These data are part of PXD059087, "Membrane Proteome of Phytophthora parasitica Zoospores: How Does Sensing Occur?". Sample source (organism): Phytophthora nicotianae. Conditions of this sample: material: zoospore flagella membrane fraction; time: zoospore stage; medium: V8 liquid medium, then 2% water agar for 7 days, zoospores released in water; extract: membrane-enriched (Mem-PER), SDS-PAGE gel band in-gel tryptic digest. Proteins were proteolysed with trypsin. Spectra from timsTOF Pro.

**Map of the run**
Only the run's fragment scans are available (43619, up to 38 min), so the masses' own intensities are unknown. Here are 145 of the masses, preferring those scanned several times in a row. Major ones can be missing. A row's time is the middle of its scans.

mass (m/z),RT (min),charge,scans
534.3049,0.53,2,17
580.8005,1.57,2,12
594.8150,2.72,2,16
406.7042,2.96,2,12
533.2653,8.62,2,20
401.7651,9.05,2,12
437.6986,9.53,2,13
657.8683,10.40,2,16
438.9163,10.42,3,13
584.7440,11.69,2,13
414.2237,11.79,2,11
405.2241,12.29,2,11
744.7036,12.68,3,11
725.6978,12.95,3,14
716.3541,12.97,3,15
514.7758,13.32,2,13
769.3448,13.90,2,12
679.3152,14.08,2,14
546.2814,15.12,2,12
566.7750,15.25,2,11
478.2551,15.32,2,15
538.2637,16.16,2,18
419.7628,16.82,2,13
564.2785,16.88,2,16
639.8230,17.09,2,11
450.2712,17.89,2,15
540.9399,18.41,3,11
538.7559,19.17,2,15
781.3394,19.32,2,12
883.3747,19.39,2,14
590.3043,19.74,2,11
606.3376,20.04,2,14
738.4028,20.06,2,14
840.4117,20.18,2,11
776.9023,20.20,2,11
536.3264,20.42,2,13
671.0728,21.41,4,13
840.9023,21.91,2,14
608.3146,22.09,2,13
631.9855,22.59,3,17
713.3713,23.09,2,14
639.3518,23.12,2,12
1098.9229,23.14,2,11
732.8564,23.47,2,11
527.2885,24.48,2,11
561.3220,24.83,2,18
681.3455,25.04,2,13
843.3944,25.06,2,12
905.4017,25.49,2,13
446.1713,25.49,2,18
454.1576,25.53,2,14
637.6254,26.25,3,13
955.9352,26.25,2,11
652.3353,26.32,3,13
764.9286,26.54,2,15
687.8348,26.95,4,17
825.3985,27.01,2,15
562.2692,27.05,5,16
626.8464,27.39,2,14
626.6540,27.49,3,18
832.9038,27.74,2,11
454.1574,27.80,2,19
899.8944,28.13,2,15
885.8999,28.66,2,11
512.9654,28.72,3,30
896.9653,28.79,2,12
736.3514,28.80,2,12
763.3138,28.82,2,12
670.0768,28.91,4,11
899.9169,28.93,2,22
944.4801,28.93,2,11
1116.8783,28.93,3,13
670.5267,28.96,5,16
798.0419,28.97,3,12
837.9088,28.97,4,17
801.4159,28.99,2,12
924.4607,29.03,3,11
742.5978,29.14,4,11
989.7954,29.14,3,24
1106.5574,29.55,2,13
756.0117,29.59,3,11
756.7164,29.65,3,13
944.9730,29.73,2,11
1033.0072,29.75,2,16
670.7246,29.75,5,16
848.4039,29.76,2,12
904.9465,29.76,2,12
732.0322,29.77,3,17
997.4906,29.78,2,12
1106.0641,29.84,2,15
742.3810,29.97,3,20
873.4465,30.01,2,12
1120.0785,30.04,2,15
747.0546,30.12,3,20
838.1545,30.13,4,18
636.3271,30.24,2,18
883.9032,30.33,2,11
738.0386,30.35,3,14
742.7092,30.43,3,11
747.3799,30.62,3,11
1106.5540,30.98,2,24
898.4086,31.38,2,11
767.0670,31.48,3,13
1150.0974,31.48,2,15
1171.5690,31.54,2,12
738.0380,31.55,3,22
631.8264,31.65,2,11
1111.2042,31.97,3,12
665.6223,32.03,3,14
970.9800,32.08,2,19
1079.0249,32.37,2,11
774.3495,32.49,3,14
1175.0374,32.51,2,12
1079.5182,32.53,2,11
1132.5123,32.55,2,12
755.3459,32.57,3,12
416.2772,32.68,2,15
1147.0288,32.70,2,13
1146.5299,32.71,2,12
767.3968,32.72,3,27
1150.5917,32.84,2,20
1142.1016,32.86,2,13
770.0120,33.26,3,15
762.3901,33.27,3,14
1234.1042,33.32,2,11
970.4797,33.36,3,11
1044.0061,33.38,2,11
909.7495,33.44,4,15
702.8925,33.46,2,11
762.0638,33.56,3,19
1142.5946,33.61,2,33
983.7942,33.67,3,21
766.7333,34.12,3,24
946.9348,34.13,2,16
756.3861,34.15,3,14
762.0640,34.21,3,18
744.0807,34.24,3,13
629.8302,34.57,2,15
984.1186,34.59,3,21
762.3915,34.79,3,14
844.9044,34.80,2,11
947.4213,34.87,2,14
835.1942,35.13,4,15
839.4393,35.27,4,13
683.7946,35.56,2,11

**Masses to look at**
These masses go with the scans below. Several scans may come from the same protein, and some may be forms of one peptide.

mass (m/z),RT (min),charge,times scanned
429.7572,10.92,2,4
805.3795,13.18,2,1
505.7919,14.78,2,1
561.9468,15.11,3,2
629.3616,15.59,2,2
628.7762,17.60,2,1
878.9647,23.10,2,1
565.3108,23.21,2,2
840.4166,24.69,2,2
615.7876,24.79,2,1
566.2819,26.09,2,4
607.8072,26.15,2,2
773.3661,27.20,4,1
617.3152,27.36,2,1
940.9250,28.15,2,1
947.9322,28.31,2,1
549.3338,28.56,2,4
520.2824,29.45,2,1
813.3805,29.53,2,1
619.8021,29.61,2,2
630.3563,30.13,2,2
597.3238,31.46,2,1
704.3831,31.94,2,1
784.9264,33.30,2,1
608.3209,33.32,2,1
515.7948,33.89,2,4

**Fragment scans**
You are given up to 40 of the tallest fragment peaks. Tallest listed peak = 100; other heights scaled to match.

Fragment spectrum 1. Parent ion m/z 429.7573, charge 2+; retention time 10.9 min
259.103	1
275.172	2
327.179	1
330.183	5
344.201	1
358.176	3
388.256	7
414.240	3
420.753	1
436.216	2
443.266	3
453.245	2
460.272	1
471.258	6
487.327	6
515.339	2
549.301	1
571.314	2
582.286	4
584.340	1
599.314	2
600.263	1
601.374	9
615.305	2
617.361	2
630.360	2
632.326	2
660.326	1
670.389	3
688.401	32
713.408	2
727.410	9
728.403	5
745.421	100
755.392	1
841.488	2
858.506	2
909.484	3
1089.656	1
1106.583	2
Best candidate: LGSNVLQK (confidence 0.99)
Source protein: Uncharacterized protein (L914_04481, W2NVW3)
Assignments: {"y2+": 275.172, "y3+": 388.256, "y4+": 487.327, "y5+": 601.374, "y6+": 688.401, "y7+": 745.421, "b5+": 471.258, "b6+": 584.340, "y6-H2O+": 670.389, "y7-H2O+": 727.410, "y7-NH3+": 728.403, "b5-H2O+": 453.245, "a5+": 443.266, "p-H2O++": 420.753, "p+": 858.506, "internal GSN": 259.103, "internal GSNV": 358.176}

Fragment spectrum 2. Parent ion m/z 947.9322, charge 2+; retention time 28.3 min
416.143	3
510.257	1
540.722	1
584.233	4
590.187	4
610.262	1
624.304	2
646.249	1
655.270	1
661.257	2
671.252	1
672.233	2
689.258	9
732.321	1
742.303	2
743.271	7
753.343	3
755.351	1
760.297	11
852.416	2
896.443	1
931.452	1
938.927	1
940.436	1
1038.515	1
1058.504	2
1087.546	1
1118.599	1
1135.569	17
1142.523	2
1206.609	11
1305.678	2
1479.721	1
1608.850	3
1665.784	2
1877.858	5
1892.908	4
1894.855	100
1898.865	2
Best candidate: NDGEC(pam)VAPSVVENFESK (confidence 0.90)
Source protein: Transport protein sec1 protein (AM587_10005690, A0A0W8CGM9)
Assignments: {"y4+": 510.257, "y5+": 624.304, "y6+": 753.343, "y7+": 852.416, "y9+": 1038.515, "y10+": 1135.569, "y11+": 1206.609, "y12+": 1305.678, "y13+": 1479.721, "y15+": 1665.784, "b4+": 416.143, "b5+": 590.187, "b6+": 689.258, "b7+": 760.297, "b11+": 1142.523, "b6-H2O+": 671.252, "b6-NH3+": 672.233, "b7-NH3+": 743.271, "p-H2O++": 938.927, "p+": 1894.855}

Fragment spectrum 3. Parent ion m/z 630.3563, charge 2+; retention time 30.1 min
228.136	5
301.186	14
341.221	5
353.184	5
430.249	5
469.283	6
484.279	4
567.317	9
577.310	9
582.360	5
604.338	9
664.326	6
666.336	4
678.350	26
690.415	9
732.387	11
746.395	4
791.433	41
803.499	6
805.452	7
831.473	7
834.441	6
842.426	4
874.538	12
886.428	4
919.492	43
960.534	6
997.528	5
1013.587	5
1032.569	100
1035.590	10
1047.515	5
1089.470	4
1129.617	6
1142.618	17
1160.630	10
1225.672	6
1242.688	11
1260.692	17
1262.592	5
Best candidate: VQLQLTFEPGK (confidence 0.99)
Source protein: Uncharacterized protein (L914_08276, W2J491)
Assignments: {"y3+": 301.186, "y6+": 678.350, "y7+": 791.433, "y8+": 919.492, "y9+": 1032.569, "y10+": 1160.630, "b2+": 228.136, "b3+": 341.221, "b4+": 469.283, "b5+": 582.360, "y10-H2O+": 1142.618}

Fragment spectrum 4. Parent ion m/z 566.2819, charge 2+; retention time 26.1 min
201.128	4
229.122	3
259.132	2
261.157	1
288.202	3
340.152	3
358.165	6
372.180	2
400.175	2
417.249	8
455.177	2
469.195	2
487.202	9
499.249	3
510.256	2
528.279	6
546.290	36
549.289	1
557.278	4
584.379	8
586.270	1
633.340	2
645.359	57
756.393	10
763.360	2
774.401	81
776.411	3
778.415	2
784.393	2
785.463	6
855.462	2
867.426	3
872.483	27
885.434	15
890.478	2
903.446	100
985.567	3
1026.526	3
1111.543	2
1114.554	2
Best candidate: DLEEVEELR (confidence 0.99)
Source protein: Uncharacterized protein (L914_04481, W2NVW3)
Assignments: {"y2+": 288.202, "y3+": 417.249, "y4+": 546.290, "y5+": 645.359, "y6+": 774.401, "y7+": 903.446, "b2+": 229.122, "b3+": 358.165, "b4+": 487.202, "b5+": 586.270, "y4-H2O+": 528.279, "y6-H2O+": 756.393, "y7-H2O+": 885.434, "b3-H2O+": 340.152, "b4-H2O+": 469.195, "p-H2O++": 557.278, "internal LEE": 372.180}

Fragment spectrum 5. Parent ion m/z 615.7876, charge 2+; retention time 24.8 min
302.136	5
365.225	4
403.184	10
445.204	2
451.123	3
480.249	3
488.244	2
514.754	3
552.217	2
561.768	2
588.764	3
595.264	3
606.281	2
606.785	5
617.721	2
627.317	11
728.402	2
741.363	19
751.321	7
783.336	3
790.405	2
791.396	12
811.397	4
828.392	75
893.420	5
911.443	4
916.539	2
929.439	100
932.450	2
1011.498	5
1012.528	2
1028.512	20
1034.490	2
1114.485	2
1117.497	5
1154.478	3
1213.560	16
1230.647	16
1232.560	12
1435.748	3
Best candidate: SDVTSNFDFAK (confidence 0.99)
Source protein: Uncharacterized protein (L914_01847, W2JQE0)
Assignments: {"y3+": 365.225, "y4+": 480.249, "y5+": 627.317, "y6+": 741.363, "y7+": 828.392, "y8+": 929.439, "y9+": 1028.512, "y9++": 514.754, "b3+": 302.136, "b4+": 403.184, "b7+": 751.321, "y8-H2O+": 911.443, "y9-NH3+": 1011.498, "p-H2O++": 606.785}

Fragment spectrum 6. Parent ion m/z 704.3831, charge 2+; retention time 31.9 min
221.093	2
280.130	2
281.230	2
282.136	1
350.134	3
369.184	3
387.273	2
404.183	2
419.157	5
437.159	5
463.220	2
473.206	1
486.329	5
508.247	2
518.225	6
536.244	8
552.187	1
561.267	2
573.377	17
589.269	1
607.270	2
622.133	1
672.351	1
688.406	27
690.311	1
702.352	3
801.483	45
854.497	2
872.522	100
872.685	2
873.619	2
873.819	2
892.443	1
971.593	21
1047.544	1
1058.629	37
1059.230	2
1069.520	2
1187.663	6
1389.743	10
Best candidate: GYESVALDSVVLR (confidence 0.99)
Source protein: Laminin IV type A domain-containing protein (L914_21200, W2HRU9)
Assignments: {"y3+": 387.273, "y5+": 573.377, "y6+": 688.406, "y7+": 801.483, "y8+": 872.522, "y9+": 971.593, "y10+": 1058.629, "y11+": 1187.663, "b2+": 221.093, "b3+": 350.134, "b4+": 437.159, "b5+": 536.244, "b6+": 607.270, "y8-H2O+": 854.497, "b4-H2O+": 419.157, "b5-H2O+": 518.225, "b6-H2O+": 589.269, "b7-H2O+": 702.352}

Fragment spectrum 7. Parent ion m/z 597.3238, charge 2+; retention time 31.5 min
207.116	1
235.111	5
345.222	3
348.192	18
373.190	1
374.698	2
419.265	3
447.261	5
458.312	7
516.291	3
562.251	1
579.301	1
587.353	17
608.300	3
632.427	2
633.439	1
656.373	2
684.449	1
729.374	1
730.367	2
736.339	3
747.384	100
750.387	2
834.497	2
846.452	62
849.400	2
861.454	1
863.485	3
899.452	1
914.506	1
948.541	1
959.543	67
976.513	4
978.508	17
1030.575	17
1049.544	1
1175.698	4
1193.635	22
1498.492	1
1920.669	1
Best candidate: YALVC(cam)ELGLR (confidence 0.99)
Source protein: GH18 domain-containing protein (L915_21674, W2FK61)
Assignments: {"y3+": 345.222, "y4+": 458.312, "y5+": 587.353, "y6+": 747.384, "y7+": 846.452, "y8+": 959.543, "y9+": 1030.575, "b2+": 235.111, "b3+": 348.192, "b4+": 447.261, "b6+": 736.339, "y6-H2O+": 729.374, "y6-NH3+": 730.367, "a2+": 207.116, "a4+": 419.265, "p+": 1193.635, "internal LVC(cam)": 373.190}

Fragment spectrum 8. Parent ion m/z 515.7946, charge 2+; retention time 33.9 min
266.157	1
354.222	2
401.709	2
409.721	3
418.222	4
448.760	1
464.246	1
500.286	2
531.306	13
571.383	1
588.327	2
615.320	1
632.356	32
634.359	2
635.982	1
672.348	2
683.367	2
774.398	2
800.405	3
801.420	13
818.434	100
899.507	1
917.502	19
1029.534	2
Best candidate: IVWTLGWR (confidence 0.99)
Source protein: 60S ribosomal protein L24 (AM587_10009833, W2L3Z9)
Assignments: {"y3+": 418.222, "y4+": 531.306, "y4++": 266.157, "y5+": 632.356, "y6+": 818.434, "y6++": 409.721, "y7+": 917.502, "b4+": 500.286}

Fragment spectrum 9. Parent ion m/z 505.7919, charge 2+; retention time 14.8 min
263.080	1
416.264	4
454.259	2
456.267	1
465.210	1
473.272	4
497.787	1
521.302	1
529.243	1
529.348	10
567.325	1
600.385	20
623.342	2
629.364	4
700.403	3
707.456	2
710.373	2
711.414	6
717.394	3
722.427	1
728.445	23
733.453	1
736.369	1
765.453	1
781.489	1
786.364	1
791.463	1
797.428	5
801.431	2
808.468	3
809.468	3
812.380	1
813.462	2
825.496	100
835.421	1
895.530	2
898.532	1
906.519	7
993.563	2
Best candidate: NAPQALLQR (confidence 0.99)
Source protein: Transport protein sec1 protein (AM587_10005690, A0A0W8CGM9)
Assignments: {"y3+": 416.264, "y4+": 529.348, "y5+": 600.385, "y6+": 728.445, "y7+": 825.496, "y6-NH3+": 711.414, "y7-NH3+": 808.468, "b5-NH3+": 465.210}

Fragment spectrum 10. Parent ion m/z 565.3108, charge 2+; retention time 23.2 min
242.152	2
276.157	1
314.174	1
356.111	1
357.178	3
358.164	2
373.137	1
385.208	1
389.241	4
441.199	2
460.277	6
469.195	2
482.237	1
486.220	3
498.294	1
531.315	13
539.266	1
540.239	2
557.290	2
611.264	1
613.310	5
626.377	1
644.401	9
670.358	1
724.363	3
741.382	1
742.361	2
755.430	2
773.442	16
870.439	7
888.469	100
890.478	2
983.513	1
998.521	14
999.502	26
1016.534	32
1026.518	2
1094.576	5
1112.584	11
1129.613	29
Best candidate: LQDEIAALEK (confidence 0.99)
Source protein: Transport protein sec1 protein (AM587_10005690, A0A0W8CGM9)
Assignments: {"y2+": 276.157, "y3+": 389.241, "y4+": 460.277, "y5+": 531.315, "y6+": 644.401, "y7+": 773.442, "y8+": 888.469, "y9+": 1016.534, "b2+": 242.152, "b3+": 357.178, "b4+": 486.220, "b7+": 741.382, "b9+": 983.513, "y7-H2O+": 755.430, "y9-H2O+": 998.521, "y9-NH3+": 999.502, "b4-NH3+": 469.195, "b7-NH3+": 724.363, "p+": 1129.613, "internal EIA": 314.174, "internal DEI": 358.164, "internal QDE": 373.137, "internal EIAA": 385.208}

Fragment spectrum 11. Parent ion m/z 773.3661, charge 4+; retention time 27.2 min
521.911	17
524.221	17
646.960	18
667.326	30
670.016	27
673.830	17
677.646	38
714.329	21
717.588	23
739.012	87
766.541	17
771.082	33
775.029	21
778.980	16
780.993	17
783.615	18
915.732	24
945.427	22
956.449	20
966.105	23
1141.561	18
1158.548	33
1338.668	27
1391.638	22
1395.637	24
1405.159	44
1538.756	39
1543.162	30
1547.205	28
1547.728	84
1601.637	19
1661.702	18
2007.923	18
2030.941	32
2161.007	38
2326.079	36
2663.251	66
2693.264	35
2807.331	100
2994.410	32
Best candidate: not identified

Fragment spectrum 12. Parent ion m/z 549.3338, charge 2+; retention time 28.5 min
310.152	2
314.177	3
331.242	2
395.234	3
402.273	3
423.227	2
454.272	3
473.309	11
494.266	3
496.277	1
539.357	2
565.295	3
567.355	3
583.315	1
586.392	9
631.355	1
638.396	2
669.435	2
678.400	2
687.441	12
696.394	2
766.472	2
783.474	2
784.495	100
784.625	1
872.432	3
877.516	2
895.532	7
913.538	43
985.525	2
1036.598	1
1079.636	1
Best candidate: no confident match

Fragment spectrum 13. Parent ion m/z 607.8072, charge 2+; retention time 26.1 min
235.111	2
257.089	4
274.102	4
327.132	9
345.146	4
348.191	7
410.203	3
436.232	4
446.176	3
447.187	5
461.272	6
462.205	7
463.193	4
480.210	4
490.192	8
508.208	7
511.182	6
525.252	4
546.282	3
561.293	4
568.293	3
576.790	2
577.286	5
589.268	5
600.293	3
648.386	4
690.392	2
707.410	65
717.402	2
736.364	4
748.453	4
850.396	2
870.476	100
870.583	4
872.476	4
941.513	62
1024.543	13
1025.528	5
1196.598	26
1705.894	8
Best candidate: DGTAYVFINSK (confidence 0.99)
Source protein: 60S ribosomal protein L24 (AM587_10009833, W2L3Z9)
Assignments: {"y3+": 348.191, "y4+": 461.272, "y6+": 707.410, "y7+": 870.476, "y8+": 941.513, "b3+": 274.102, "b4+": 345.146, "b5+": 508.208, "y6-NH3+": 690.392, "y9-H2O+": 1024.543, "y9-NH3+": 1025.528, "b4-H2O+": 327.132, "b5-H2O+": 490.192, "b6-H2O+": 589.268, "a5+": 480.210, "internal AY": 235.111}

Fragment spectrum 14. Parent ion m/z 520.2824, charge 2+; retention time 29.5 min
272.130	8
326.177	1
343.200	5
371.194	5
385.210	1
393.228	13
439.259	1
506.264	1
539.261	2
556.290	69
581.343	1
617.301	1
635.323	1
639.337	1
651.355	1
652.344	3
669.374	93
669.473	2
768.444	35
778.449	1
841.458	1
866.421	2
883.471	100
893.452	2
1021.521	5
Best candidate: GVDVIYFAR (confidence 0.99)
Source protein: Uncharacterized protein (L914_08276, W2J491)
Assignments: {"y3+": 393.228, "y4+": 556.290, "y5+": 669.374, "y6+": 768.444, "y7+": 883.471, "b4+": 371.194, "y4-NH3+": 539.261, "y5-NH3+": 652.344, "a4+": 343.200}

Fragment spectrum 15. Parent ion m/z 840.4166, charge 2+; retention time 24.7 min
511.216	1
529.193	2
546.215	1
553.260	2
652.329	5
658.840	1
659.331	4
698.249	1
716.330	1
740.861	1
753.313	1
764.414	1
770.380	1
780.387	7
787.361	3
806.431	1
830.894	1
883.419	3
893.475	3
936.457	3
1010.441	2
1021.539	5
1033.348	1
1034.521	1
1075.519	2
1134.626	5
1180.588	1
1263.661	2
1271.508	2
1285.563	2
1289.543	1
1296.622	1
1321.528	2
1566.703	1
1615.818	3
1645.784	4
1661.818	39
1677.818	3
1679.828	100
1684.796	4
Best candidate: QSNSELQLQVDAYGK (confidence 0.99)
Source protein: Transport protein sec1 protein (AM587_10005690, A0A0W8CGM9)
Assignments: {"y5+": 553.260, "y6+": 652.329, "y7+": 780.387, "y8+": 893.475, "y9+": 1021.539, "y10+": 1134.626, "y11+": 1263.661, "b5+": 546.215, "b7+": 787.361, "b5-NH3+": 529.193, "b8-NH3+": 883.419, "b12-NH3+": 1296.622, "p+": 1679.828}

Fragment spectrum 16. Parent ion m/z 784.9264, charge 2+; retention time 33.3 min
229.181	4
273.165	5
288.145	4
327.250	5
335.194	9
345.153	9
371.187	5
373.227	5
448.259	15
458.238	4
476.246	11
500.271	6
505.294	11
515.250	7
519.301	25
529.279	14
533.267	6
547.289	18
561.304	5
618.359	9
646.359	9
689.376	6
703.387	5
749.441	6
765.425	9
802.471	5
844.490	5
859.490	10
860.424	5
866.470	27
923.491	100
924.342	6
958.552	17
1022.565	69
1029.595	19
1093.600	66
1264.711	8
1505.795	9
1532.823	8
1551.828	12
Best candidate: GFTGIAVGTLM(ox)GLSTK (confidence 0.90)
Source protein: Uncharacterized protein (L914_04481, W2NVW3)
Assignments: {"y3+": 335.194, "y5+": 505.294, "y7+": 765.425, "y8+": 866.470, "y9+": 923.491, "y10+": 1022.565, "y11+": 1093.600, "b5+": 476.246, "b6+": 547.289, "b7+": 646.359, "b8+": 703.387, "y8-CH4SO+": 802.471, "y9-CH4SO+": 859.490, "y11-CH4SO+": 1029.595, "b4-H2O+": 345.153, "b5-H2O+": 458.238, "b6-H2O+": 529.279, "a5+": 448.259}

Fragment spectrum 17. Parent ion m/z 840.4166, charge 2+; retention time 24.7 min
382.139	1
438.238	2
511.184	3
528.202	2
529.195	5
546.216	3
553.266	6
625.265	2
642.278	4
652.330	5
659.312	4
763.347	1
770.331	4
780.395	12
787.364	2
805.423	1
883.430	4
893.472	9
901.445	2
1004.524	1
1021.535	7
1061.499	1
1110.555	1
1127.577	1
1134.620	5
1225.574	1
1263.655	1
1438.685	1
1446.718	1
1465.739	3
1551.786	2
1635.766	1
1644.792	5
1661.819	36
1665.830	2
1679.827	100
Same precursor as scan 15 and at about the same time. Shared peaks include scan 15's b7+, y5+, y6+, y7+, y8+, y9+, y10+ and y11+.
Best candidate: QSNSELQLQVDAYGK (confidence 0.99)
Source protein: Transport protein sec1 protein (AM587_10005690, A0A0W8CGM9)
Assignments: {"y4+": 438.238, "y5+": 553.266, "y6+": 652.330, "y7+": 780.395, "y8+": 893.472, "y9+": 1021.535, "y10+": 1134.620, "y11+": 1263.655, "y14+": 1551.786, "b5+": 546.216, "b6+": 659.312, "b7+": 787.364, "b10+": 1127.577, "y9-NH3+": 1004.524, "y13-H2O+": 1446.718, "b5-H2O+": 528.202, "b5-NH3+": 529.195, "b6-NH3+": 642.278, "b7-NH3+": 770.331, "b8-NH3+": 883.430, "b10-NH3+": 1110.555, "b11-NH3+": 1225.574, "p+": 1679.827}

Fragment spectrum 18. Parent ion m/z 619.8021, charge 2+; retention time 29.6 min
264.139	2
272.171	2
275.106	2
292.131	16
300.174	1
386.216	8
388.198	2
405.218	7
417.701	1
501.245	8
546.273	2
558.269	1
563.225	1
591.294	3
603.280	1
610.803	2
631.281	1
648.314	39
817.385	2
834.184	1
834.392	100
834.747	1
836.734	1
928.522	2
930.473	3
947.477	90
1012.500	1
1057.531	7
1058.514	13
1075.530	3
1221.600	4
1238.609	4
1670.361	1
Best candidate: YQIWFDNPR (confidence 0.99)
Source protein: GH18 domain-containing protein (L915_21674, W2FK61)
Assignments: {"y2+": 272.171, "y3+": 386.216, "y4+": 501.245, "y5+": 648.314, "y6+": 834.392, "y6++": 417.701, "y7+": 947.477, "y8+": 1075.530, "b2+": 292.131, "b3+": 405.218, "b4+": 591.294, "y5-NH3+": 631.281, "y8-H2O+": 1057.531, "y8-NH3+": 1058.514, "b2-NH3+": 275.106, "a2+": 264.139, "p-H2O++": 610.803, "internal IW": 300.174, "internal WFDN": 563.225}

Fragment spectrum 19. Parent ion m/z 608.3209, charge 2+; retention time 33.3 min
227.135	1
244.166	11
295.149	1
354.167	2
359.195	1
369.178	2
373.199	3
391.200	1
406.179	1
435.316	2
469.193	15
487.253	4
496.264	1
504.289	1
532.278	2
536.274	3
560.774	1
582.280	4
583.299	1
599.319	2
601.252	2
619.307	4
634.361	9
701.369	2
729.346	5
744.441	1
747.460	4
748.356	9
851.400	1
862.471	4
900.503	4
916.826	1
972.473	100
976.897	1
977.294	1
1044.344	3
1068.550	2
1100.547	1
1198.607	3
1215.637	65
Best candidate: (pyro)-QLEDLFKDPK (confidence 0.99)
Source protein: Transport protein sec1 protein (AM587_10005690, A0A0W8CGM9)
Assignments: {"y2+": 244.166, "y3+": 359.195, "y5+": 634.361, "y7+": 862.471, "y8++": 496.264, "b3+": 354.167, "b4+": 469.193, "b5+": 582.280, "b6+": 729.346, "b8+": 972.473, "y8-H2O++": 487.253, "p-H2O++": 599.319, "p+": 1215.637, "internal FKD": 391.200}

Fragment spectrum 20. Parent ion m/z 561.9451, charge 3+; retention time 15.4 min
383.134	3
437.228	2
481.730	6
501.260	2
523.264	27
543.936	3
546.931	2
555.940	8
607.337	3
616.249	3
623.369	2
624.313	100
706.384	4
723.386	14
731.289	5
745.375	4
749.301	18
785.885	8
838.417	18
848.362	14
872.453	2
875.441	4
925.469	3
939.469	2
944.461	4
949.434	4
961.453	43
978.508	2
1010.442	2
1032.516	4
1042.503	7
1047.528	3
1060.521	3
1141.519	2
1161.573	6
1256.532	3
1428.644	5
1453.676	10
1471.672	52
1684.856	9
Best candidate: LVSKDDSTDVTSNFR (confidence 0.99)
Source protein: Uncharacterized protein (L914_08276, W2J491)
Assignments: {"y4+": 523.264, "y5+": 624.313, "y6+": 723.386, "y7+": 838.417, "y8+": 939.469, "y10+": 1141.519, "y11+": 1256.532, "y13+": 1471.672, "y14++": 785.885, "b7+": 745.375, "b9+": 961.453, "b10+": 1060.521, "b11+": 1161.573, "y13-H2O+": 1453.676, "b10-H2O+": 1042.503, "p-H2O+++": 555.940}

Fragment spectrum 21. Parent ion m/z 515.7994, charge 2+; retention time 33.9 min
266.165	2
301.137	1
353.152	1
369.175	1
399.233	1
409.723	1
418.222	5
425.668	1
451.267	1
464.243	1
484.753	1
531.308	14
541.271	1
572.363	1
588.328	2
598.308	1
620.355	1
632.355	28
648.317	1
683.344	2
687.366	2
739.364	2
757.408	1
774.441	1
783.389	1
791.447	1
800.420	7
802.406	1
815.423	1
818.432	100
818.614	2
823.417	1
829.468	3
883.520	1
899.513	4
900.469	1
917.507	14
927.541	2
Same precursor as scan 8 and at about the same time. Shared peaks include scan 8's y3+, y4+, y5+, y6+, y6++ and y7+.
Best candidate: IVWTLGWR (confidence 0.99)
Source protein: 60S ribosomal protein L24 (AM587_10009833, W2L3Z9)
Assignments: {"y3+": 418.222, "y4+": 531.308, "y5+": 632.355, "y6+": 818.432, "y6++": 409.723, "y7+": 917.507, "b3+": 399.233, "y6-H2O+": 800.420, "y7-NH3+": 900.469}

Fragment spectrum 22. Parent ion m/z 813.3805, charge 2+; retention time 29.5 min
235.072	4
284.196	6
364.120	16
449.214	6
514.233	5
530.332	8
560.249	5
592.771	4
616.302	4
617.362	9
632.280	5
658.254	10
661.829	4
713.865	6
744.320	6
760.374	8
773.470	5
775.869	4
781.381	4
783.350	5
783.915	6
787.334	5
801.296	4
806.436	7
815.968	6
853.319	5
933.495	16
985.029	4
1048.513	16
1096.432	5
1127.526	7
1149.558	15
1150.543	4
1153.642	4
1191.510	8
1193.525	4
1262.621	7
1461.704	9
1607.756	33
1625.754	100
Best candidate: M(ox)SELTDC(cam)GVSLLER (confidence 0.99)
Source protein: Transport protein sec1 protein (AM587_10005690, A0A0W8CGM9)
Assignments: {"y4+": 530.332, "y5+": 617.362, "y8+": 933.495, "y9+": 1048.513, "y10+": 1149.558, "y11+": 1262.621, "b2+": 235.072, "b3+": 364.120, "b7+": 853.319, "b10+": 1096.432, "y13-NH3+": 1461.704, "b5-H2O+": 560.249, "b11-H2O+": 1191.510, "p-CH4SO++": 781.381, "p+": 1625.754}

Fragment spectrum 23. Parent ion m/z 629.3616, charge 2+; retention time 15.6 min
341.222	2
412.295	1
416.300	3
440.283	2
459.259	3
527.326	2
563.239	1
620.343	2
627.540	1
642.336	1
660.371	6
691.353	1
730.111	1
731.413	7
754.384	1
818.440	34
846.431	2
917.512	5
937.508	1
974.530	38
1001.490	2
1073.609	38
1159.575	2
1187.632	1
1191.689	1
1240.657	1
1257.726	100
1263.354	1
Best candidate: AIVGVSAEDIRK (confidence 0.99)
Source protein: 60S ribosomal protein L24 (AM587_10009833, W2L3Z9)
Assignments: {"y3+": 416.300, "y5+": 660.371, "y6+": 731.413, "y7+": 818.440, "y8+": 917.512, "y8++": 459.259, "y9+": 974.530, "y10+": 1073.609, "b4+": 341.222, "b5+": 440.283, "b6+": 527.326, "b10-H2O+": 937.508, "a5+": 412.295, "p+": 1257.726}

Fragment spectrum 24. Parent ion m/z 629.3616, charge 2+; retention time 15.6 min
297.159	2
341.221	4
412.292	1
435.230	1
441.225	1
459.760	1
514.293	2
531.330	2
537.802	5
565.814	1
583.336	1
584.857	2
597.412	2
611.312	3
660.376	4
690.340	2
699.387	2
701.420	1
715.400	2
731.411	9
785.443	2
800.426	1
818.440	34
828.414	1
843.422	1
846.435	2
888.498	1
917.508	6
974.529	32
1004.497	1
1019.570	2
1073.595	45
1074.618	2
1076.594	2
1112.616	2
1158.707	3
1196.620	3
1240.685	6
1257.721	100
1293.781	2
Same precursor as scan 23 and at about the same time. Recurring here: that scan's b4+, y5+, y6+, y7+, y8+, y9+ and y10+.
Best candidate: AIVGVSAEDIRK (confidence 0.99)
Source protein: 60S ribosomal protein L24 (AM587_10009833, W2L3Z9)
Assignments: {"y4+": 531.330, "y5+": 660.376, "y6+": 731.411, "y7+": 818.440, "y8+": 917.508, "y9+": 974.529, "y10+": 1073.595, "b4+": 341.221, "y4-NH3+": 514.293, "y7-H2O+": 800.426, "p+": 1257.721}

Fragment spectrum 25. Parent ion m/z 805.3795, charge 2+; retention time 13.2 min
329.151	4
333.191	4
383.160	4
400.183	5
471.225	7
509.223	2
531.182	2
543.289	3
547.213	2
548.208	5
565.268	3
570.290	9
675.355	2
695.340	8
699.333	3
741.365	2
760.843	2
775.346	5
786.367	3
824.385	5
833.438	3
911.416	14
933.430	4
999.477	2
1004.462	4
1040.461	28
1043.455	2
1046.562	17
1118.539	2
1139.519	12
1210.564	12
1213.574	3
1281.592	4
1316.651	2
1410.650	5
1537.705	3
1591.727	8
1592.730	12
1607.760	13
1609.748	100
Best candidate: AQEAAVESEQFSGEK (confidence 0.99)
Source protein: Transport protein sec1 protein (AM587_10005690, A0A0W8CGM9)
Assignments: {"y6+": 695.340, "y7+": 824.385, "y8+": 911.416, "y9+": 1040.461, "y10+": 1139.519, "y11+": 1210.564, "y12+": 1281.592, "y13+": 1410.650, "b3+": 329.151, "b4+": 400.183, "b5+": 471.225, "b6+": 570.290, "b7+": 699.333, "b8+": 786.367, "b10+": 1043.455, "y14-H2O++": 760.843, "b4-NH3+": 383.160, "p+": 1609.748}

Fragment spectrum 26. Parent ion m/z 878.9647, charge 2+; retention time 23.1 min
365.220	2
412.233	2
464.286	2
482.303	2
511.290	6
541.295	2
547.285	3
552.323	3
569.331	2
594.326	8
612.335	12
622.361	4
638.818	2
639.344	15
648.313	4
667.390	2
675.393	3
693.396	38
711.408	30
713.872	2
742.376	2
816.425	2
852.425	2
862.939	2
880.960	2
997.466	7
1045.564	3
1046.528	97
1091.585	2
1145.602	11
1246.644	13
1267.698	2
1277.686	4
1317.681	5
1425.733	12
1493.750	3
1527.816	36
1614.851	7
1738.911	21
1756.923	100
Best candidate: AASPIATVPTTVTGSNNR (confidence 0.90)
Source protein: Laminin IV type A domain-containing protein (L914_21200, W2HRU9)
Assignments: {"y6+": 648.313, "y10+": 1046.528, "y11+": 1145.602, "y12+": 1246.644, "y13+": 1317.681, "y15+": 1527.816, "y16+": 1614.851, "b6+": 511.290, "b7+": 612.335, "b8+": 711.408, "b14+": 1267.698, "b7-H2O+": 594.326, "b8-H2O+": 693.396, "p+": 1756.923, "internal PIATV": 482.303}

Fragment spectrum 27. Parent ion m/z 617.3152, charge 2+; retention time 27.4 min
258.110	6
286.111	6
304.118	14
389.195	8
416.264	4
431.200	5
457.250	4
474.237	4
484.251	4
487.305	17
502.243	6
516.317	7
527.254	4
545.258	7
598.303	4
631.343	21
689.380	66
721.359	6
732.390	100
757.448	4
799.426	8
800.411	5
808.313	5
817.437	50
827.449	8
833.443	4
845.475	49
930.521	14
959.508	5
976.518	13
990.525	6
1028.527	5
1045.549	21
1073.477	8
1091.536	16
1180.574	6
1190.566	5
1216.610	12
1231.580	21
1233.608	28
Best candidate: STDLQAMAAGLR (confidence 0.99)
Source protein: Transport protein sec1 protein (AM587_10005690, A0A0W8CGM9)
Assignments: {"y4+": 416.264, "y5+": 487.305, "y7+": 689.380, "y8+": 817.437, "y9+": 930.521, "y10+": 1045.549, "b3+": 304.118, "b5+": 545.258, "y8-NH3+": 800.411, "y9-NH3++": 457.250, "y10-NH3+": 1028.527, "b5-H2O+": 527.254}

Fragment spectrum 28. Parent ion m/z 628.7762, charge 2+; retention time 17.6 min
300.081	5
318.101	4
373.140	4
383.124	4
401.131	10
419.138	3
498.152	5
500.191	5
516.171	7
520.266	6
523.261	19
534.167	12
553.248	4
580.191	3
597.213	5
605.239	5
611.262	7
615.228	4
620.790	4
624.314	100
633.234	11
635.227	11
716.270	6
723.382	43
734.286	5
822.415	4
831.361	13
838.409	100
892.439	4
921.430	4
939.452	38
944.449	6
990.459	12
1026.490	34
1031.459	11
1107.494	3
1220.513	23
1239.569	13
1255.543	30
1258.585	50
Relative to scan 20, the neutral mass is about 427.28 Da lighter. The peaks in common include that scan's y4+, y5+, y6+, y7+ and y8+. Moved by the same mass: scan 20's b9+ to 534.167 (b5+ here), b10+ to 633.234 (b6+ here), b11+ to 734.286 (b7+ here).
Best candidate: DDSTDVTSNFR (confidence 0.99)
Source protein: Uncharacterized protein (L914_08276, W2J491)
Assignments: {"y4+": 523.261, "y5+": 624.314, "y6+": 723.382, "y7+": 838.409, "y8+": 939.452, "y9+": 1026.490, "b4+": 419.138, "b5+": 534.167, "b6+": 633.234, "b7+": 734.286, "y8-H2O+": 921.430, "b3-H2O+": 300.081, "b4-H2O+": 401.131, "b6-H2O+": 615.228, "b7-H2O+": 716.270, "a6+": 605.239}

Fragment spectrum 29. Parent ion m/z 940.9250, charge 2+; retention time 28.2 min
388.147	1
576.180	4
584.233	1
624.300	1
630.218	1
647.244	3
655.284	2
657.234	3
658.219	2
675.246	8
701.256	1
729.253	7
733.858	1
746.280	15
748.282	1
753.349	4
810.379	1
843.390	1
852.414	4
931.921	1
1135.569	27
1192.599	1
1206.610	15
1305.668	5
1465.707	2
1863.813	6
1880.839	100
Relative to scan 2, this peptide measures about 14.01 Da lighter. Shared peaks include scan 2's y5+, y6+, y7+, y10+, y11+ and y12+. Moved by the same mass: scan 2's b5+ to 576.180, b6+ to 675.246, b7+ to 746.280, y13+ to 1465.707.
Best candidate: NDGEC(cam)VAPSVVENFESK (confidence 0.90)
Source protein: Transport protein sec1 protein (AM587_10005690, A0A0W8CGM9)
Assignments: {"y5+": 624.300, "y6+": 753.349, "y7+": 852.414, "y10+": 1135.569, "y11+": 1206.610, "y12+": 1305.668, "y13+": 1465.707, "b5+": 576.180, "b6+": 675.246, "b7+": 746.280, "b6-H2O+": 657.234, "b6-NH3+": 658.219, "b7-NH3+": 729.253, "a6+": 647.244, "p-H2O++": 931.921, "p+": 1880.839}

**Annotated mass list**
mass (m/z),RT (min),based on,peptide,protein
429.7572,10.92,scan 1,LGSNVLQK,Uncharacterized protein (W2NVW3)
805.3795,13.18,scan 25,AQEAAVESEQFSGEK,Transport protein sec1 protein (A0A0W8CGM9)
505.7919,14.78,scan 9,NAPQALLQR,Transport protein sec1 protein (A0A0W8CGM9)
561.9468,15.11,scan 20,LVSKDDSTDVTSNFR,Uncharacterized protein (W2J491)
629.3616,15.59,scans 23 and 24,AIVGVSAEDIRK,60S ribosomal protein L24 (W2L3Z9)
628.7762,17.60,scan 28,DDSTDVTSNFR,Uncharacterized protein (W2J491)
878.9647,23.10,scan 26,AASPIATVPTTVTGSNNR,Laminin IV type A domain-containing protein (W2HRU9)
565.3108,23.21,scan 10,LQDEIAALEK,Transport protein sec1 protein (A0A0W8CGM9)
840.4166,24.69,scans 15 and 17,QSNSELQLQVDAYGK,Transport protein sec1 protein (A0A0W8CGM9)
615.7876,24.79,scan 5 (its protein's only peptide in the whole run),SDVTSNFDFAK,Uncharacterized protein (W2JQE0) (rests on one peptide)
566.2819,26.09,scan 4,DLEEVEELR,Uncharacterized protein (W2NVW3)
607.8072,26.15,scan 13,DGTAYVFINSK,60S ribosomal protein L24 (W2L3Z9)
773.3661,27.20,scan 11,unknown,-
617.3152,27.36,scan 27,STDLQAMAAGLR,Transport protein sec1 protein (A0A0W8CGM9)
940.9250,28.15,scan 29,NDGEC(cam)VAPSVVENFESK,Transport protein sec1 protein (A0A0W8CGM9)
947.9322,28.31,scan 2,NDGEC(pam)VAPSVVENFESK,Transport protein sec1 protein (A0A0W8CGM9)
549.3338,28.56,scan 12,unknown,-
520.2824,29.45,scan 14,GVDVIYFAR,Uncharacterized protein (W2J491)
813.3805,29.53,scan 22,M(ox)SELTDC(cam)GVSLLER,Transport protein sec1 protein (A0A0W8CGM9)
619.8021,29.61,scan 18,YQIWFDNPR,GH18 domain-containing protein (W2FK61)
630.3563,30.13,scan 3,VQLQLTFEPGK,Uncharacterized protein (W2J491)
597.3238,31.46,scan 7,YALVC(cam)ELGLR,GH18 domain-containing protein (W2FK61)
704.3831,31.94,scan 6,GYESVALDSVVLR,Laminin IV type A domain-containing protein (W2HRU9)
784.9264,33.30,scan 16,GFTGIAVGTLM(ox)GLSTK,Uncharacterized protein (W2NVW3)
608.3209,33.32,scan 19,(pyro)-QLEDLFKDPK,Transport protein sec1 protein (A0A0W8CGM9)
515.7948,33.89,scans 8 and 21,IVWTLGWR,60S ribosomal protein L24 (W2L3Z9)

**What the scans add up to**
- Scans 1, 4 and 16: 3 peptides of Uncharacterized protein (L914_04481, W2NVW3). These scans cover residues 2-25 and 56-64 of its 77 residues.
- Scans 2, 9, 10, 15, 17, 19, 22, 25, 27 and 29: 8 peptides of Transport protein sec1 protein (AM587_10005690, A0A0W8CGM9). These scans cover residues 17-30, 90-98, 295-306, 366-375, 514-528, 633-649, 655-669 and 689-698 of its 1016 residues.
- Scans 3, 14, 20 and 28: 4 peptides of Uncharacterized protein (L914_08276, W2J491). These scans cover residues 37-47, 53-67 and 120-128 of its 138 residues.
- Scans 6 and 26: 2 peptides of Laminin IV type A domain-containing protein (L914_21200, W2HRU9). These scans cover residues 91-108 and 337-349 of its 363 residues.
- Scans 7 and 18: 2 peptides of GH18 domain-containing protein (L915_21674, W2FK61). These scans cover residues 367-375 and 381-390 of its 421 residues.
- Scans 8, 13, 21, 23 and 24: 3 peptides of 60S ribosomal protein L24 (AM587_10009833, W2L3Z9). These scans cover residues 27-37, 51-58 and 83-94 of its 151 residues.